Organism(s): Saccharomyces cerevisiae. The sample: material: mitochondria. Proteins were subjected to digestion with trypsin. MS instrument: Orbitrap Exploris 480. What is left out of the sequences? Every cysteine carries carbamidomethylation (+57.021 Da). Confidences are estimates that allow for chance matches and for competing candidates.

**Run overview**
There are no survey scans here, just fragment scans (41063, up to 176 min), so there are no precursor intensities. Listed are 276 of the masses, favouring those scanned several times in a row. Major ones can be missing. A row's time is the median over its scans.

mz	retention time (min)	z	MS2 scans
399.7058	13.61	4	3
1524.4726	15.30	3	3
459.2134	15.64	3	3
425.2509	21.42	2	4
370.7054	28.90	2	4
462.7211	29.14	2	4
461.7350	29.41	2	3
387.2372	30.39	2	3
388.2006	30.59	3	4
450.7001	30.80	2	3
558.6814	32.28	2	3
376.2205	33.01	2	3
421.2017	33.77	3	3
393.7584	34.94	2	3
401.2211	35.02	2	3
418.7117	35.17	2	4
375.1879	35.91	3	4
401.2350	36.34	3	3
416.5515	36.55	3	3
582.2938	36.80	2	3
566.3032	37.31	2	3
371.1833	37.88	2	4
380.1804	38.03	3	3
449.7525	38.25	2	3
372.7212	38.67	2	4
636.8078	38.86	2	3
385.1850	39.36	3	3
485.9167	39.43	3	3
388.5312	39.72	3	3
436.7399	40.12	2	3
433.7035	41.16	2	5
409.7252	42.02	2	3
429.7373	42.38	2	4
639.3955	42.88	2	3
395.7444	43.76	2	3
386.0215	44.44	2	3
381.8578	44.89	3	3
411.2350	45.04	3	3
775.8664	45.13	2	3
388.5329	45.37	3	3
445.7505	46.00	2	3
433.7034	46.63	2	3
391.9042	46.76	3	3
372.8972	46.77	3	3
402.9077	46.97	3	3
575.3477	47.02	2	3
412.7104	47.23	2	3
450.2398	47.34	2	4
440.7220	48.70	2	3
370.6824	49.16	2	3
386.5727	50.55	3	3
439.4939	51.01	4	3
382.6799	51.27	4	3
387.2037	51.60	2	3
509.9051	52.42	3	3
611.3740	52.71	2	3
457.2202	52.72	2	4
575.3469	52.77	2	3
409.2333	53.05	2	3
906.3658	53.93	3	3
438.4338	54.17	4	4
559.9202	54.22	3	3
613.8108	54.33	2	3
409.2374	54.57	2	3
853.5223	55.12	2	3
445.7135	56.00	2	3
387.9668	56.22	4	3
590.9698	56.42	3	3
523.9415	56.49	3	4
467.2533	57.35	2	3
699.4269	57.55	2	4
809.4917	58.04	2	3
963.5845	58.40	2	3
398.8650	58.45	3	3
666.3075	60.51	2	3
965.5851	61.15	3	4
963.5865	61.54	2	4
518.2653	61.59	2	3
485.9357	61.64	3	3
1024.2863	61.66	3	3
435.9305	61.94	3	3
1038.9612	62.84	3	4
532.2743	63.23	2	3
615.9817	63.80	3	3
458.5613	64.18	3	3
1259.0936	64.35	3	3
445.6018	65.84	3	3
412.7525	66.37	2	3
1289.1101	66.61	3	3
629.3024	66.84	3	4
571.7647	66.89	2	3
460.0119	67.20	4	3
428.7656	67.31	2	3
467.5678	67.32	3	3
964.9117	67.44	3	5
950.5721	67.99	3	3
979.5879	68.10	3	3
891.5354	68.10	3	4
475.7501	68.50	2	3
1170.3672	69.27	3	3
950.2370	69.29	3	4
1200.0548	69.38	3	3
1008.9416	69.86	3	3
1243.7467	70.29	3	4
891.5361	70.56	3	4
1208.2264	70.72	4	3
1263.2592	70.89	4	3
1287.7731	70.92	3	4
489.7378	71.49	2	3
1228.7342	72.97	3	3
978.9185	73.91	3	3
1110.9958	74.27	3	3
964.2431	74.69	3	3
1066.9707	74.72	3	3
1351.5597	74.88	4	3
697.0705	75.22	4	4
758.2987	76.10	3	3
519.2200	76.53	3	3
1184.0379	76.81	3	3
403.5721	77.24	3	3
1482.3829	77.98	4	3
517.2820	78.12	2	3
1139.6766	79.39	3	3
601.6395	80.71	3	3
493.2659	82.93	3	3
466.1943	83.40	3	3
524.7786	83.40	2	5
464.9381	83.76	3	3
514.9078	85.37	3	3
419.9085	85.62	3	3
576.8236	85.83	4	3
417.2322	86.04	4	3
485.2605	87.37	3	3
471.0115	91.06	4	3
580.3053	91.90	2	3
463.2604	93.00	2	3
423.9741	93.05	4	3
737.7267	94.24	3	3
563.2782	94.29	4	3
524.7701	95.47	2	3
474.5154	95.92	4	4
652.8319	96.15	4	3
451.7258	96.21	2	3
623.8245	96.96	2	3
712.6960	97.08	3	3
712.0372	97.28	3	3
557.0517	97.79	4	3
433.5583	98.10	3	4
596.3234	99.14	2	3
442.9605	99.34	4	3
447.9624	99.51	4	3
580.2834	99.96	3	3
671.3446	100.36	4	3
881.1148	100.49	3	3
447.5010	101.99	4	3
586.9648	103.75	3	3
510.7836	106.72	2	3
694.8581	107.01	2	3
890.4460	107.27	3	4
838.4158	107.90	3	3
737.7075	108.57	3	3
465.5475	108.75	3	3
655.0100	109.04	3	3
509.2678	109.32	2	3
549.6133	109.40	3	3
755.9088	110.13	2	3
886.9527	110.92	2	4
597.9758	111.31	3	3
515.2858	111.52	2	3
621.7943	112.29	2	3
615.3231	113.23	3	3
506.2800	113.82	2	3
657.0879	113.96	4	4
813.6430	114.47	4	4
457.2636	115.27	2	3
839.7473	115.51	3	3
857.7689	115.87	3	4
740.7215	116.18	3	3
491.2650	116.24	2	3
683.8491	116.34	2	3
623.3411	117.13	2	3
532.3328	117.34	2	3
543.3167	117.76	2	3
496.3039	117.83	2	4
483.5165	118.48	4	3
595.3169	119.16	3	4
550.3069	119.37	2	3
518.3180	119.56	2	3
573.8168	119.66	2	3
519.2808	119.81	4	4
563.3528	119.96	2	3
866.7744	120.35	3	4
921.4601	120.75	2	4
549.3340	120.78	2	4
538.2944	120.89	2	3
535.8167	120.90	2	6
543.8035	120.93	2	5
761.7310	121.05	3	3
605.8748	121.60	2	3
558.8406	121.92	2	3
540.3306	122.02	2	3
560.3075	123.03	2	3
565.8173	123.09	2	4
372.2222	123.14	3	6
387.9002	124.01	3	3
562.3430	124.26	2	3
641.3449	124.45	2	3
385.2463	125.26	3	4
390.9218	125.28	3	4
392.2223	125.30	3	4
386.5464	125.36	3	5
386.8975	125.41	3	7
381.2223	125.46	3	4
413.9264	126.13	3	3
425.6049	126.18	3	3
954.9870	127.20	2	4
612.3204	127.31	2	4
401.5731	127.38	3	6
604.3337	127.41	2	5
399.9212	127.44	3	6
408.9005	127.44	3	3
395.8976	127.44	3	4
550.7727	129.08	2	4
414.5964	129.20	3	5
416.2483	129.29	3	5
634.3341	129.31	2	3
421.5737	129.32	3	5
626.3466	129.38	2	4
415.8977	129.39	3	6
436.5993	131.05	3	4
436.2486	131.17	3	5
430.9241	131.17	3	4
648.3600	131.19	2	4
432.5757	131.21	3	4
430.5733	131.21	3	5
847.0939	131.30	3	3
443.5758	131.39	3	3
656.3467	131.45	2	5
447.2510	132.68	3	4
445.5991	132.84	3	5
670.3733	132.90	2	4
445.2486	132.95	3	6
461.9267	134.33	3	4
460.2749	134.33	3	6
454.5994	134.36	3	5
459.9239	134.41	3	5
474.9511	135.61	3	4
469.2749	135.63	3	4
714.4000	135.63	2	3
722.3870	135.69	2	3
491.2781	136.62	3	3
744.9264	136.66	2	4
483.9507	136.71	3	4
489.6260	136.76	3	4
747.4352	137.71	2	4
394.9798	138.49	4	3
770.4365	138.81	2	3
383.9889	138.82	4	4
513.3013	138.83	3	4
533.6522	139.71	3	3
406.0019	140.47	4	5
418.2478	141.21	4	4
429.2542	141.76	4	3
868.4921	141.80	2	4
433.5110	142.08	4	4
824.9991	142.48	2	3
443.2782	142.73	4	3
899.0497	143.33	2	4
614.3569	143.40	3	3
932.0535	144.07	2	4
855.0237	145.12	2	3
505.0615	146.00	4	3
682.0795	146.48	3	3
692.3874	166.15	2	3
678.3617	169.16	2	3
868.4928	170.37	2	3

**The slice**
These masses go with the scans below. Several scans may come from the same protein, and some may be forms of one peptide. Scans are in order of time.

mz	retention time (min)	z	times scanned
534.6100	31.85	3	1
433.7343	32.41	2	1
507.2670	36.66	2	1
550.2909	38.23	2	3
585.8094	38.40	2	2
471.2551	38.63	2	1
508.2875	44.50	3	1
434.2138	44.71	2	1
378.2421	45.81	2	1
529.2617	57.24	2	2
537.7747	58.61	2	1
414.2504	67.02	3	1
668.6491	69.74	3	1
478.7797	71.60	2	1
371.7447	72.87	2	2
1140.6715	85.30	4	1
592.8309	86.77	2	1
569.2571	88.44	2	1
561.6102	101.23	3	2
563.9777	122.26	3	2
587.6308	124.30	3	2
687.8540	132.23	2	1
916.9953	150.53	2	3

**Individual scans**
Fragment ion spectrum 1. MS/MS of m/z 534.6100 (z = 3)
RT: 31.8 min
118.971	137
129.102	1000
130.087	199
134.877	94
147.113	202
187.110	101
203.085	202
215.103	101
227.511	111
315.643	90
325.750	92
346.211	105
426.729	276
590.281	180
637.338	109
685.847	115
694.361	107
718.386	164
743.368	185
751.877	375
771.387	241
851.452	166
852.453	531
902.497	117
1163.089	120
Call: VDNDKQALKDEAQK 99%
Matched peaks:
- y1, 147.113
- y3, 346.211
- y5, 590.281
- y6, 718.386
- y8, 902.497
- y11++, 637.338
- y12++, 694.361
- y13++, 751.877
- b2, 215.103
- y1-H2O, 129.102
- y1-NH3, 130.087
- y12-NH3++, 685.847
- y13-NH3++, 743.368
- a2, 187.110

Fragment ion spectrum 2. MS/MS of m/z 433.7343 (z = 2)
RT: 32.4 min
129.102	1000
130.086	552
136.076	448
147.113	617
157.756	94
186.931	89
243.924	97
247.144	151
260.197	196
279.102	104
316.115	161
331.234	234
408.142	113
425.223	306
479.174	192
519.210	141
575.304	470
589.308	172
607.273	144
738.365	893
Call: KYDEALK 99%
Matched peaks:
- y1, 147.113
- y2, 260.197
- y3, 331.234
- y5, 575.304
- y6, 738.365
- b5, 607.273
- y1-H2O, 129.102
- y1-NH3, 130.086
- b4-NH3, 519.210
- parent-NH3++, 425.223
- int DEA, 316.115
- int YDE, 408.142
- int YDEA, 479.174
- imm(Y), 136.076

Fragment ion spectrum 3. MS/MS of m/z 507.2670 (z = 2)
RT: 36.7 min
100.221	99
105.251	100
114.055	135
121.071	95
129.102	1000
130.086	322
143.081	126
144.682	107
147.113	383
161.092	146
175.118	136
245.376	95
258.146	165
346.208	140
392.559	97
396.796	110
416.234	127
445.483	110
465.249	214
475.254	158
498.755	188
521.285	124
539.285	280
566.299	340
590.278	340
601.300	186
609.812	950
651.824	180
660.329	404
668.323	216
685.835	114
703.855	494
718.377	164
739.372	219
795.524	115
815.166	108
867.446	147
Relative to scan 1, this peptide measures about 588.29 Da lighter. The peaks in common include scan 1's y1, y3, y5 and y6.
Call: [Gln->pyro-Glu]-QALKDEAQK 99%
Matched peaks:
- y1, 147.113
- y3, 346.208
- y4, 475.254
- y5, 590.278
- y6, 718.377
- y7++, 416.234
- b5, 539.285
- b6, 668.323
- b7, 739.372
- y1-H2O, 129.102
- y1-NH3, 130.086
- y2-NH3, 258.146
- parent-NH3++, 498.755

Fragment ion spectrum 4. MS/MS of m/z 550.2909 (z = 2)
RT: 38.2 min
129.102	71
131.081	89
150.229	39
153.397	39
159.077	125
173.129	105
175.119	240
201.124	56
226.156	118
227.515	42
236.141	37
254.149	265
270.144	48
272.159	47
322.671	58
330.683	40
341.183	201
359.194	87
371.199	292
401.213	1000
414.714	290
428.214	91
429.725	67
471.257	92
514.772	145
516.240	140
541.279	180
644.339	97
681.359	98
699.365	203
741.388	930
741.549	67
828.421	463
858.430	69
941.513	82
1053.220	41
Call: ASLSPKDPER 99%
Matched peaks:
- y1, 175.119
- y3, 401.213
- y4, 516.240
- y5, 644.339
- y5++, 322.671
- y6, 741.388
- y6++, 371.199
- y7, 828.421
- y7++, 414.714
- y8, 941.513
- y8++, 471.257
- y9++, 514.772
- b2, 159.077
- b3, 272.159
- b4, 359.194
- b7, 699.365
- b3-H2O, 254.149
- b4-H2O, 341.183
- b7-H2O, 681.359
- a2, 131.081
- parent-H2O++, 541.279
- int SL-CO, 173.129
- int SL, 201.124
- int PK, 226.156
- int SPKD, 428.214

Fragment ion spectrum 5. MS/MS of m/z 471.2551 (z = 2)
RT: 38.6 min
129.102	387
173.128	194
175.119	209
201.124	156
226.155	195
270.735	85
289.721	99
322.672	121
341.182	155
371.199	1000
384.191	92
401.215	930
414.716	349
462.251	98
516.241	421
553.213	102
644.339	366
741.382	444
Compared with scan 4, the neutral mass is about 158.07 Da lighter. Recurring here: scan 4's y1, y3, y4, y5, y5++, y6, y6++ and y7++. Moved by the same mass: that scan's b4 to 201.124 (b2 here).
Call: LSPKDPER 99%
Matched peaks:
- y1, 175.119
- y3, 401.215
- y4, 516.241
- y5, 644.339
- y5++, 322.672
- y6, 741.382
- y6++, 371.199
- y7++, 414.716
- b2, 201.124
- y3-NH3, 384.191
- a2, 173.128
- parent-H2O++, 462.251
- int PK, 226.155
- int PKD, 341.182

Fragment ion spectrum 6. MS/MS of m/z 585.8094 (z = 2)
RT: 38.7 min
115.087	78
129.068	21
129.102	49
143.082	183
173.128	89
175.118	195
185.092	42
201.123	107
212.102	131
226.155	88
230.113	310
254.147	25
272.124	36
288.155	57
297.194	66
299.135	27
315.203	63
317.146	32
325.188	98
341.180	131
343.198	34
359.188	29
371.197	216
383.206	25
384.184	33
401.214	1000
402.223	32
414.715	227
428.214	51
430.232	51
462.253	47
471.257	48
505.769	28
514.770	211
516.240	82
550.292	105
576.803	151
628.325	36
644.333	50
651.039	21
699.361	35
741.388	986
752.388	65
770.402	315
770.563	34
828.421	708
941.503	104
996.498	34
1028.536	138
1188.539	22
Compared with scan 4, this peptide measures about 71.04 Da heavier. The peaks in common include scan 4's y5, y6, y6++, y7, y7++, y8, y8++ and y9++. Moved by the same mass: scan 4's b2 to 230.113 (b3 here), b3 to 343.198 (b4 here), b4 to 430.232 (b5 here), b7 to 770.402 (b8 here).
Call: AASLSPKDPER 99%
Matched peaks:
- y1, 175.118
- y3, 401.214
- y4, 516.240
- y5, 644.333
- y6, 741.388
- y6++, 371.197
- y7, 828.421
- y7++, 414.715
- y8, 941.503
- y8++, 471.257
- y9, 1028.536
- y9++, 514.770
- y10++, 550.292
- b2, 143.082
- b3, 230.113
- b4, 343.198
- b5, 430.232
- b8, 770.402
- b10, 996.498
- y3-H2O, 383.206
- y3-NH3, 384.184
- y8-H2O++, 462.253
- y9-H2O++, 505.769
- b3-H2O, 212.102
- b4-H2O, 325.188
- b8-H2O, 752.388
- a2, 115.087
- a4, 315.203
- parent-H2O++, 576.803
- int SL-CO, 173.128
- int SP, 185.092
- int SL, 201.123
- int PK, 226.155
- int SLS, 288.155
- int PKD, 341.180
- int SPKD, 428.214

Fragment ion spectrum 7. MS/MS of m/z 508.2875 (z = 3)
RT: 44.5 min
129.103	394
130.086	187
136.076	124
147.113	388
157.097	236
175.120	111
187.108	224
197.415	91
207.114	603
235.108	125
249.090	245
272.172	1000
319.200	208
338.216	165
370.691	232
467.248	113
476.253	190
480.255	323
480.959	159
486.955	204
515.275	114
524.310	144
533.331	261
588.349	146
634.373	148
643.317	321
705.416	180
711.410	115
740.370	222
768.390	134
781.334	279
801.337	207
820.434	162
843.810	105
Call: TM[Oxidation]VKKVDATTITAK 99%
Matched peaks:
- y1, 147.113
- y3, 319.200
- y5, 533.331
- y6, 634.373
- y7, 705.416
- y8, 820.434
- y10++, 524.310
- y11++, 588.349
- y13++, 711.410
- b2, 249.090
- b4, 476.253
- y1-H2O, 129.103
- y1-NH3, 130.086
- parent-CH4SO+++, 486.955

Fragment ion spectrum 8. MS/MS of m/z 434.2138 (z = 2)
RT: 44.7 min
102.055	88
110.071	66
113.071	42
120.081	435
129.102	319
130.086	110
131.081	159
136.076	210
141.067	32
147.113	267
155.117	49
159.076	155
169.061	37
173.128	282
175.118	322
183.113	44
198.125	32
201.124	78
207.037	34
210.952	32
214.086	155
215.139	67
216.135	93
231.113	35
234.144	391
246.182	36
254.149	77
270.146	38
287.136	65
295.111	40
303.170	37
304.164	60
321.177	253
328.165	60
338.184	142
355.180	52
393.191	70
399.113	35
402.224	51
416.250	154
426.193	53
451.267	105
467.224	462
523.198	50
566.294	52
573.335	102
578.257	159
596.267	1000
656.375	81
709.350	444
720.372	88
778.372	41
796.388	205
Call: ASIEYER 99%
Matched peaks:
- y1, 175.118
- y2, 304.164
- y3, 467.224
- y4, 596.267
- y5, 709.350
- y5++, 355.180
- y6, 796.388
- b2, 159.076
- y2-NH3, 287.136
- y4-H2O, 578.257
- y6-H2O, 778.372
- b2-H2O, 141.067
- b3-H2O, 254.149
- a2, 131.081
- int SI-CO, 173.128
- int SI-H2O, 183.113
- int SI, 201.124
- imm(E), 102.055
- imm(Y), 136.076

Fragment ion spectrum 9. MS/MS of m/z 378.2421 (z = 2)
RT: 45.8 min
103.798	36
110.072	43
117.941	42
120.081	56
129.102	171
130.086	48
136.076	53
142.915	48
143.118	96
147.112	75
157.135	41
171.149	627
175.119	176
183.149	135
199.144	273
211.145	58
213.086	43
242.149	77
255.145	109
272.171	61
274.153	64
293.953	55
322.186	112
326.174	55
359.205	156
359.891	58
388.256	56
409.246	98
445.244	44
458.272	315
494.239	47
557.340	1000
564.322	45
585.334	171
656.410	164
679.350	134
Call: VVVVSPR 99%
Matched peaks:
- y1, 175.119
- y2, 272.171
- y3, 359.205
- y4, 458.272
- y5, 557.340
- y6, 656.410
- b2, 199.144
- y2-NH3, 255.145
- a2, 171.149

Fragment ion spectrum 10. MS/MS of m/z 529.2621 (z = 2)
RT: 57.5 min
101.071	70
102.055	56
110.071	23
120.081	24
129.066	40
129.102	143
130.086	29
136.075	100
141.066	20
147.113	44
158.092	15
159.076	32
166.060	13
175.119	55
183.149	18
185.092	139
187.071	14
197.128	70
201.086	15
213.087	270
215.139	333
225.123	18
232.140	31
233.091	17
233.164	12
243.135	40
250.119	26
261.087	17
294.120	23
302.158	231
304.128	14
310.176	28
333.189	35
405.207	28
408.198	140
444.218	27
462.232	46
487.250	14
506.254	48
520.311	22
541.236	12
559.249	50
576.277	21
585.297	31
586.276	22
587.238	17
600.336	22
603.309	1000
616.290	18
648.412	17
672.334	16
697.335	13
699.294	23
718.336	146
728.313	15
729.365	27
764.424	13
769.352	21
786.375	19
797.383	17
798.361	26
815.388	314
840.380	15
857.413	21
Call: ELPDPTTER 99%
Matched peaks:
- y1, 175.119
- y3, 405.207
- y4, 506.254
- y5, 603.309
- y5++, 302.158
- y6, 718.336
- y7, 815.388
- y7++, 408.198
- b2, 243.135
- y1-NH3, 158.092
- y5-H2O, 585.297
- y7-H2O, 797.383
- y7-NH3, 798.361
- b2-H2O, 225.123
- a1, 102.055
- a2, 215.139
- int PD-CO, 185.092
- int PD, 213.087

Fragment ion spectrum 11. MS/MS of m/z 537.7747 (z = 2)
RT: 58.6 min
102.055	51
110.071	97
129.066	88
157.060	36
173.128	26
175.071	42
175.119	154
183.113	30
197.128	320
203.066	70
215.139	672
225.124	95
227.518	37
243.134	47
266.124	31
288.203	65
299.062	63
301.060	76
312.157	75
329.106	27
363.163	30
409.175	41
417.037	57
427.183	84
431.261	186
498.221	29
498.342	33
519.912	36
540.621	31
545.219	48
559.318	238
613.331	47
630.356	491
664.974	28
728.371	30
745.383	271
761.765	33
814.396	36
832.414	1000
Call: EISDAQE[Methyl]IR 90%
Matched peaks:
- y1, 175.119
- y2, 288.203
- y3, 431.261
- y4, 559.318
- y5, 630.356
- y6, 745.383
- y7, 832.414
- b2, 243.134
- y5-NH3, 613.331
- y7-H2O, 814.396
- b2-H2O, 225.124
- b3-H2O, 312.157
- b4-H2O, 427.183
- b5-H2O, 498.221
- a1, 102.055
- a2, 215.139
- int SD-CO, 175.071
- int SD, 203.066

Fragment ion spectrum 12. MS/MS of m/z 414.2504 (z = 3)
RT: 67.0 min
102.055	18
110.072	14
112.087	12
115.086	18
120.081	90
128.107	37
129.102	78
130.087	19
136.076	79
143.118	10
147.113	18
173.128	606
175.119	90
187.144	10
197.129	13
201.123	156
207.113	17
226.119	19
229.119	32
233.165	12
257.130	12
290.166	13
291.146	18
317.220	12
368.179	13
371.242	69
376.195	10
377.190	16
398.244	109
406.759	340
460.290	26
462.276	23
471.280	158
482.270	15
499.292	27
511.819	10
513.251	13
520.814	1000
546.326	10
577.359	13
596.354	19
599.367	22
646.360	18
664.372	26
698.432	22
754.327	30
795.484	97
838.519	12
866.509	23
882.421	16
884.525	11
Call: SIVEPVRTIAR 99%
Matched peaks:
- y1, 175.119
- y4, 460.290
- y7++, 406.759
- y8++, 471.280
- y9++, 520.814
- y10++, 577.359
- b2, 201.123
- y5-NH3, 599.367
- y6-NH3, 698.432
- y7-NH3, 795.484
- y7-NH3++, 398.244
- y8-H2O++, 462.276
- a2, 173.128
- int PV, 197.129
- int VE, 229.119
- int RTI, 371.242
- int EPVR, 482.270
- imm(E), 102.055
- imm(R-NH3), 112.087

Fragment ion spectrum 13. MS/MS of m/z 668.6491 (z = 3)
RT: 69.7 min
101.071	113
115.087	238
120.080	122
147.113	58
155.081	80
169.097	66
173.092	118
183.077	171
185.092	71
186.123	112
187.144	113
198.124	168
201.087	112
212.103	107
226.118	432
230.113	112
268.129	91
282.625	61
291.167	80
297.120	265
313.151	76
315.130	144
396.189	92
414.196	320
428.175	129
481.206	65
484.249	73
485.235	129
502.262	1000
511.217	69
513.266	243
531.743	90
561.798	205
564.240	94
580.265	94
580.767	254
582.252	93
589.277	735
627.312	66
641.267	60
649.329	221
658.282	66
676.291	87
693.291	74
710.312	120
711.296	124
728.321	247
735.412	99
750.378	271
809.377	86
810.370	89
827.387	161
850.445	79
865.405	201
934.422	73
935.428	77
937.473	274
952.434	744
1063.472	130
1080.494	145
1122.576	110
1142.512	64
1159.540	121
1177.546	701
Call: EANPSTQVPQSDTFPNGSK 99%
Matched peaks:
- y1, 147.113
- y3, 291.167
- y5, 502.262
- y6, 649.329
- y7, 750.378
- y8, 865.405
- y9, 952.434
- y10, 1080.494
- y11, 1177.546
- y11++, 589.277
- b2, 201.087
- b3, 315.130
- b7, 728.321
- b8, 827.387
- y5-H2O, 484.249
- y5-NH3, 485.235
- y9-H2O, 934.422
- y10-NH3, 1063.472
- y10-H2O++, 531.743
- y11-H2O, 1159.540
- y11-NH3++, 580.767
- b2-H2O, 183.077
- b3-H2O, 297.120
- b5-H2O, 481.206
- b6-H2O, 582.252
- b7-H2O, 710.312
- b7-NH3, 711.296
- b8-H2O, 809.377
- b8-NH3, 810.370
- a2, 173.092
- int PS, 185.092
- int PQ-CO, 198.124
- int NP, 212.103
- int PQ, 226.118
- int TQ, 230.113
- int PQS, 313.151
- int PSTQ, 414.196
- int PQSD, 428.175
- int PSTQV, 513.266
- int PQSDTF, 676.291
- imm(Q), 101.071
- imm(F), 120.080
- y9-H2O M+1, 935.428

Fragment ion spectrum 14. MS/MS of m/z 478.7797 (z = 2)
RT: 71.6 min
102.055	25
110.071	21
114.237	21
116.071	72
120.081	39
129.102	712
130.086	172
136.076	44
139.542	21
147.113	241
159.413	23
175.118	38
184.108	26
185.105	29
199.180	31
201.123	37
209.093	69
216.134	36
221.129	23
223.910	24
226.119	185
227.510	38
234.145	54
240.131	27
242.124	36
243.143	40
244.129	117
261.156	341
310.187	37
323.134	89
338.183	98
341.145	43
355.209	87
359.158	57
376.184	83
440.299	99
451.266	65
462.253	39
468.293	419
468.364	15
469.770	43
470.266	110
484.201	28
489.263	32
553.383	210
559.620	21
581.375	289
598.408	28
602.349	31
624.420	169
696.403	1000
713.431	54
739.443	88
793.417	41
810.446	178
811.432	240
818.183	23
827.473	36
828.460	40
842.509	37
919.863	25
Call: [Formyl]-RGLLIDNK 85%
Matched peaks:
- y1, 147.113
- y2, 261.156
- y3, 376.184
- y4, 489.263
- y5, 602.349
- b1, 185.105
- b2, 242.124
- b3, 355.209
- b4, 468.293
- b5, 581.375
- b6, 696.403
- b7, 810.446
- y1-H2O, 129.102
- y1-NH3, 130.086
- y2-H2O, 243.143
- y2-NH3, 244.129
- y3-NH3, 359.158
- b3-NH3, 338.183
- b4-NH3, 451.266
- b7-NH3, 793.417
- a4, 440.299
- a5, 553.383
- parent-H2O++, 469.770
- parent-NH3++, 470.266

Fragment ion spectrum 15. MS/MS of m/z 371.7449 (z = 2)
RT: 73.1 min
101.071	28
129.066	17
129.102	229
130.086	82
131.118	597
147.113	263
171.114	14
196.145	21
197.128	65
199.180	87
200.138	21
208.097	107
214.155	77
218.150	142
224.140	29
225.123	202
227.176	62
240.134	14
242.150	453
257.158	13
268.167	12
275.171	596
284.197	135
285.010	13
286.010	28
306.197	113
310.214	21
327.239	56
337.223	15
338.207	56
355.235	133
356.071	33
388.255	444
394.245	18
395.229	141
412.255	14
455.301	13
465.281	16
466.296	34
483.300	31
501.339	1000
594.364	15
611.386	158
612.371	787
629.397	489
Call: LQLLGAK 99%
Matched peaks:
- y1, 147.113
- y2, 218.150
- y3, 275.171
- y4, 388.255
- y5, 501.339
- y6, 629.397
- b2, 242.150
- b3, 355.235
- y1-H2O, 129.102
- y1-NH3, 130.086
- y2-H2O, 200.138
- y6-NH3, 612.371
- b2-H2O, 224.140
- b2-NH3, 225.123
- b3-H2O, 337.223
- b3-NH3, 338.207
- a2, 214.155
- a3, 327.239
- int GA, 129.066
- int LG, 171.114
- int LL-CO, 199.180
- int LL, 227.176
- int LLG, 284.197
- int QLLG, 412.255
- imm(Q), 101.071

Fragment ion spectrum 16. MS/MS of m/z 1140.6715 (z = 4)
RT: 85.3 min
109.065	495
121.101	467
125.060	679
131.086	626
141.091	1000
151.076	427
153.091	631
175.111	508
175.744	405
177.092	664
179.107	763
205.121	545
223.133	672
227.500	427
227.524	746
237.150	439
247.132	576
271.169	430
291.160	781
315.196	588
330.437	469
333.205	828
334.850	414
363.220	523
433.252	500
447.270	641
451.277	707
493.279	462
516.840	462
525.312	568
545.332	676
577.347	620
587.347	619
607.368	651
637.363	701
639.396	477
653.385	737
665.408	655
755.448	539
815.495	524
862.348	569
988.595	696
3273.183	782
Call: none found

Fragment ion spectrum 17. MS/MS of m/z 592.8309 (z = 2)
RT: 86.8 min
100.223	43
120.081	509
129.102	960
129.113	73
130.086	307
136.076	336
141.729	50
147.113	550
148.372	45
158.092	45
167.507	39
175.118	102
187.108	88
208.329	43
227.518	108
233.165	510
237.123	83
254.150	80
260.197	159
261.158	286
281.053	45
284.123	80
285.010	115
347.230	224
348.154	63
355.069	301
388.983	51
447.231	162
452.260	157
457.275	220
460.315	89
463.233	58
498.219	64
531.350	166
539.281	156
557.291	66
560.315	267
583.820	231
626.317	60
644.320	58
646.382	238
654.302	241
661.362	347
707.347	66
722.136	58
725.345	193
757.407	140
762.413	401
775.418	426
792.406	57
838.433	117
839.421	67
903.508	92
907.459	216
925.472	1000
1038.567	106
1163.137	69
Call: [Gln->pyro-Glu]-QGIKEDALSLK 99%
Matched peaks:
- y1, 147.113
- y2, 260.197
- y3, 347.230
- y4, 460.315
- y5, 531.350
- y6, 646.382
- y7, 775.418
- y8, 903.508
- y8++, 452.260
- b5, 539.281
- b6, 654.302
- b7, 725.345
- b8, 838.433
- b9, 925.472
- b9++, 463.233
- y1-H2O, 129.102
- y1-NH3, 130.086
- y7-H2O, 757.407
- b7-H2O, 707.347
- b9-H2O, 907.459
- a3, 254.150
- parent-H2O++, 583.820
Likely interfering peptide: FLYTTIGSQR, charge 2, m/z 593.32; its peaks: y1 175.118, b2 261.158, y4 447.231, y5 560.315, b5 626.317, y6 661.362, y7 762.413

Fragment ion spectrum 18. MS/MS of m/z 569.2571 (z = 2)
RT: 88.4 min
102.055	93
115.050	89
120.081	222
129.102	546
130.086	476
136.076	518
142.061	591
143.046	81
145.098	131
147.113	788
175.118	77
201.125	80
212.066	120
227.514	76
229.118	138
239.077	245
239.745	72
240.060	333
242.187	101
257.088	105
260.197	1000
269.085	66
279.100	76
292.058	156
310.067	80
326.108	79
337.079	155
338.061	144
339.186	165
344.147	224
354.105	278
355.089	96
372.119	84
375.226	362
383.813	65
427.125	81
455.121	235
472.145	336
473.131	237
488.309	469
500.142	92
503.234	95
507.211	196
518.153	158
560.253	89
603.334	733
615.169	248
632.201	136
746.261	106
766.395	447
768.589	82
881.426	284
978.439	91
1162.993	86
Call: [Formyl]-NNDYDLDLK 80%
Matched peaks:
- y1, 147.113
- y2, 260.197
- y3, 375.226
- y4, 488.309
- y5, 603.334
- y6, 766.395
- y7, 881.426
- b1, 143.046
- b2, 257.088
- b3, 372.119
- y1-H2O, 129.102
- y1-NH3, 130.086
- y2-H2O, 242.187
- y8-NH3, 978.439
- b2-H2O, 239.077
- b2-NH3, 240.060
- b3-H2O, 354.105
- b3-NH3, 355.089
- b4-NH3, 518.153
- b5-H2O, 632.201
- b6-NH3, 746.261
- a1, 115.050
- parent-H2O++, 560.253
- int DL-CO, 201.125
- int DL, 229.118
- int DY, 279.100
- int DLD, 344.147
- int DYDL, 507.211
- imm(Y), 136.076

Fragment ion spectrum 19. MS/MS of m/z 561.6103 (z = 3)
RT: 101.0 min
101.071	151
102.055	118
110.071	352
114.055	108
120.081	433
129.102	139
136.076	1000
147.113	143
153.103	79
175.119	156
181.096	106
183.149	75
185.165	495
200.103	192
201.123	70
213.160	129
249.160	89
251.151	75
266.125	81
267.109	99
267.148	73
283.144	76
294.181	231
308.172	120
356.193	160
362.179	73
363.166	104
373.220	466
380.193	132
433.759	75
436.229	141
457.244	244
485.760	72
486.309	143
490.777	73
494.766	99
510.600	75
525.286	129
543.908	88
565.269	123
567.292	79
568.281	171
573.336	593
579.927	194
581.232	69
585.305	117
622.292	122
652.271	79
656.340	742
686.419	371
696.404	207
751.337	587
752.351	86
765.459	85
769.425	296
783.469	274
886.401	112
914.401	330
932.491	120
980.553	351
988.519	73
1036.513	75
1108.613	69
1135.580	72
Call: VAHQEGEYLAQYFK 99%
Matched peaks:
- y1, 147.113
- y2, 294.181
- y3, 457.244
- y4, 585.305
- y5, 656.340
- y6, 769.425
- y7, 932.491
- b3, 308.172
- b4, 436.229
- b5, 565.269
- b5++, 283.144
- b6, 622.292
- b7, 751.337
- b8, 914.401
- y1-H2O, 129.102
- y4-H2O, 567.292
- y4-NH3, 568.281
- b2-H2O, 153.103
- a8, 886.401
- int AQ, 200.103
- int HQ, 266.125
- int AQY, 363.166
- imm(Q), 101.071
- imm(E), 102.055
- imm(H), 110.071
- imm(F), 120.081
- imm(Y), 136.076

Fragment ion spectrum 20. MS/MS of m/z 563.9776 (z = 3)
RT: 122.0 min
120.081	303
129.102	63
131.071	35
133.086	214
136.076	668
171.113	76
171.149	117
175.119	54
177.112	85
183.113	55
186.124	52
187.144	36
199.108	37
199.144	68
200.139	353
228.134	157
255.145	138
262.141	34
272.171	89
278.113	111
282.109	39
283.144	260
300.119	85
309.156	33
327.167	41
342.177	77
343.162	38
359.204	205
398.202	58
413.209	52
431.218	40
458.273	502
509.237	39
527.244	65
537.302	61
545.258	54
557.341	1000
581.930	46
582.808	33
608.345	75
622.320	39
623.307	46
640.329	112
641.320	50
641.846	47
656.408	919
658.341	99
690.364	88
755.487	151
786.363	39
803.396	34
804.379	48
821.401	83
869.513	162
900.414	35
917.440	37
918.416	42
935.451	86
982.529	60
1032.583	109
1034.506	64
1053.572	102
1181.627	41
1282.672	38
Relative to scan 9, the neutral mass is about 934.44 Da heavier. Shared peaks include that scan's y1, y2, y3, y4, y5 and y6.
Call: NLDTTLYNVVVVSPR 99%
Matched peaks:
- y1, 175.119
- y2, 272.171
- y3, 359.204
- y4, 458.273
- y5, 557.341
- y6, 656.408
- y7, 755.487
- y8, 869.513
- y9, 1032.583
- b2, 228.134
- b3, 343.162
- b5, 545.258
- b6, 658.341
- b7, 821.401
- b8, 935.451
- b9, 1034.506
- y2-NH3, 255.145
- y3-NH3, 342.177
- b5-H2O, 527.244
- b6-H2O, 640.329
- b6-NH3, 641.320
- b7-H2O, 803.396
- b7-NH3, 804.379
- b8-H2O, 917.440
- b8-NH3, 918.416
- a2, 200.139
- int VV-CO, 171.149
- int VV, 199.144
- int YN, 278.113
- imm(Y), 136.076

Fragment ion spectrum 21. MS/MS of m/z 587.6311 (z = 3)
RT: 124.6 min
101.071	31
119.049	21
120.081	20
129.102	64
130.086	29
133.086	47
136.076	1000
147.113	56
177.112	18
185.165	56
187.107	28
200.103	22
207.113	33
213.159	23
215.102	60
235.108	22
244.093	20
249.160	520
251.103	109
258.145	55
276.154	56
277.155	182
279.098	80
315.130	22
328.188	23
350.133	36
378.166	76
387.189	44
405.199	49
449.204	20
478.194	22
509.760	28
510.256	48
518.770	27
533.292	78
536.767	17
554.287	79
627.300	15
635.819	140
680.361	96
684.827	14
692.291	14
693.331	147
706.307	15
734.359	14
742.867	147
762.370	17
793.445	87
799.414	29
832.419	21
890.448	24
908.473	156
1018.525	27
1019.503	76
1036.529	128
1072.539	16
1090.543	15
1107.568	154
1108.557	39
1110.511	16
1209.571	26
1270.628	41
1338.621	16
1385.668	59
Call: YLVDYAQDLFKEEK 99%
Matched peaks:
- y1, 147.113
- y2, 276.154
- y3, 405.199
- y4, 533.292
- y5, 680.361
- y6, 793.445
- y7, 908.473
- y8, 1036.529
- y8++, 518.770
- y9, 1107.568
- y9++, 554.287
- y10, 1270.628
- y10++, 635.819
- y11, 1385.668
- y11++, 693.331
- y12++, 742.867
- y13++, 799.414
- b2, 277.155
- y1-H2O, 129.102
- y1-NH3, 130.086
- y2-H2O, 258.145
- y3-H2O, 387.189
- y8-H2O, 1018.525
- y8-NH3, 1019.503
- y8-H2O++, 509.760
- y8-NH3++, 510.256
- y9-NH3, 1090.543
- y10-NH3++, 627.300
- b12-H2O++, 734.359
- a2, 249.160
- int LV-CO, 185.165
- int VD-CO, 187.107
- int AQ, 200.103
- int YA-CO, 207.113
- int LV, 213.159
- int VD, 215.102
- int YA, 235.108
- int QD, 244.093
- int DY-CO, 251.103
- int DY, 279.098
- int AQD, 315.130
- int LVD, 328.188
- int DYA, 350.133
- int VDY, 378.166
- int VDYA, 449.204
- int DYAQ, 478.194
- imm(Q), 101.071
- imm(F), 120.081
- imm(Y), 136.076

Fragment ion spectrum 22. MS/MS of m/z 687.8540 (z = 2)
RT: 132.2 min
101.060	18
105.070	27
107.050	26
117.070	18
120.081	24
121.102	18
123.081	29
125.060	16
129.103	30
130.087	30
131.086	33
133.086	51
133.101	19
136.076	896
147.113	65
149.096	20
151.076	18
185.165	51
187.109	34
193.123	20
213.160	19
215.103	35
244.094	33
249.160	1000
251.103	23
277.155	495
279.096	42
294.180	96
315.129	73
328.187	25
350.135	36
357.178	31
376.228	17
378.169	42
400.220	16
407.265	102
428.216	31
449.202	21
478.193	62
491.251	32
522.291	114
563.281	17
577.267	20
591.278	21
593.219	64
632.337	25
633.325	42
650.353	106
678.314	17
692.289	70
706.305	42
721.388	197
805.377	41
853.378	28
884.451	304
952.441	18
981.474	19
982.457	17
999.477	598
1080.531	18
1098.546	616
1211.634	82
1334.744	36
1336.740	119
Against scan 21, the neutral mass is about 386.18 Da lighter. Shared peaks include scan 21's b2 and y1. Moved by the same mass: that scan's y5 to 294.180 (y2 here), y6 to 407.265 (y3 here), y7 to 522.291 (y4 here), y8 to 650.353 (y5 here), y9 to 721.388 (y6 here).
Call: YLVDYAQDLFK 90%
Matched peaks:
- y1, 147.113
- y2, 294.180
- y3, 407.265
- y4, 522.291
- y5, 650.353
- y6, 721.388
- y7, 884.451
- y8, 999.477
- y9, 1098.546
- y10, 1211.634
- b2, 277.155
- b4, 491.251
- y1-H2O, 129.103
- y1-NH3, 130.087
- y5-H2O, 632.337
- y5-NH3, 633.325
- y8-H2O, 981.474
- y8-NH3, 982.457
- y9-H2O, 1080.531
- a2, 249.160
- int LV-CO, 185.165
- int VD-CO, 187.109
- int LV, 213.160
- int VD, 215.103
- int QD, 244.094
- int DY-CO, 251.103
- int DY, 279.096
- int AQD, 315.129
- int LVD, 328.187
- int DYA, 350.135
- int QDL, 357.178
- int AQDL, 428.216
- int VDYA, 449.202
- int DYAQ, 478.193
- imm(F), 120.081
- imm(Y), 136.076

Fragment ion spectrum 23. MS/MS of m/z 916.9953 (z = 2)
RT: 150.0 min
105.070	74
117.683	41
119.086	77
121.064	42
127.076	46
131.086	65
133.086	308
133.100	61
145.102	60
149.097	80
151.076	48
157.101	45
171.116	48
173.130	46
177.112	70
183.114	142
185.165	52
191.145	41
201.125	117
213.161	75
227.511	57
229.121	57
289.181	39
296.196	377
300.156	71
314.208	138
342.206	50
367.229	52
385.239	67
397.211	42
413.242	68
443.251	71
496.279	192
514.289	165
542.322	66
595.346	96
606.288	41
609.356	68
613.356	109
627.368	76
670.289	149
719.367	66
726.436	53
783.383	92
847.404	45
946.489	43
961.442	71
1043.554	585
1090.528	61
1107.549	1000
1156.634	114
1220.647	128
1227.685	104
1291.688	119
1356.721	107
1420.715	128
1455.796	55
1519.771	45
Call: VTLVEALPNILNM[Oxidation]FDK 99%
Matched peaks:
- y5, 670.289
- y6, 783.383
- y9, 1107.549
- y10, 1220.647
- y11, 1291.688
- y12, 1420.715
- y13, 1519.771
- b2, 201.125
- b3, 314.208
- b5, 542.322
- b6, 613.356
- b7, 726.436
- y5-CH4SO, 606.288
- y9-CH4SO, 1043.554
- y9-NH3, 1090.528
- y10-CH4SO, 1156.634
- y12-CH4SO, 1356.721
- y13-CH4SO, 1455.796
- b2-H2O, 183.114
- b3-H2O, 296.196
- b6-H2O, 595.346
- a2, 173.130
- int LV-CO, 185.165
- int LV, 213.161
- int VE, 229.121
- int VEA, 300.156
- int LVE, 342.206
- int LVEA, 413.242
- int TLVE, 443.251

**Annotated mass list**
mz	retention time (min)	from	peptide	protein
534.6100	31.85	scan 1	VDNDKQALKDEAQK	OM45
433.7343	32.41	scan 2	KYDEALK	OM45
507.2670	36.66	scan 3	[Gln->pyro-Glu]-QALKDEAQK	OM45
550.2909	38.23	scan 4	ASLSPKDPER	NDE1
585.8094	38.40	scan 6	AASLSPKDPER	NDE1
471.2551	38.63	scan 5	LSPKDPER	NDE1
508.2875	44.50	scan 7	TM[Oxidation]VKKVDATTITAK	NDE1
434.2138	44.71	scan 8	ASIEYER	OM45
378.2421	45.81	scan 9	VVVVSPR	NDE1
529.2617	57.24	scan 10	ELPDPTTER	COA1
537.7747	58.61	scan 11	EISDAQE[Methyl]IR	NDE1
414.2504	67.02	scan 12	SIVEPVRTIAR	NDE1
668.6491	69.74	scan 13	EANPSTQVPQSDTFPNGSK	NDE1
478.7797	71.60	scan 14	[Formyl]-RGLLIDNK	NDE1
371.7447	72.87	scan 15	LQLLGAK	NDE1
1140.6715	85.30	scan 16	not assigned	-
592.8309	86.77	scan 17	[Gln->pyro-Glu]-QGIKEDALSLK	OM45
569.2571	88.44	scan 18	[Formyl]-NNDYDLDLK (uncertain)	NDE1, if the peptide is right
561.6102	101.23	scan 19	VAHQEGEYLAQYFK	NDE1
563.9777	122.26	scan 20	NLDTTLYNVVVVSPR	NDE1
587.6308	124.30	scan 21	YLVDYAQDLFKEEK	NDE1
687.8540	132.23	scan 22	YLVDYAQDLFK	NDE1
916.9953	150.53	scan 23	VTLVEALPNILNM[Oxidation]FDK	NDE1

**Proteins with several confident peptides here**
- Scans 1, 2, 3, 8 and 17: 5 peptides of Mitochondrial outer membrane protein OM45 (OM45, P16547). These scans cover residues 61-71, 169-175 and 347-367 of its 393 residues.
- Scans 4, 5, 6, 7, 9, 11, 12, 13, 14, 15, 19, 20, 21, 22 and 23: 15 peptides of External NADH-ubiquinone oxidoreductase 1, mitochondrial (NDE1, P40215). These scans cover residues 93-111, 130-144, 165-175, 243-251, 261-271, 314-343, 350-363, 403-417 and 438-451 of its 560 residues. Scan 18 may belong here too.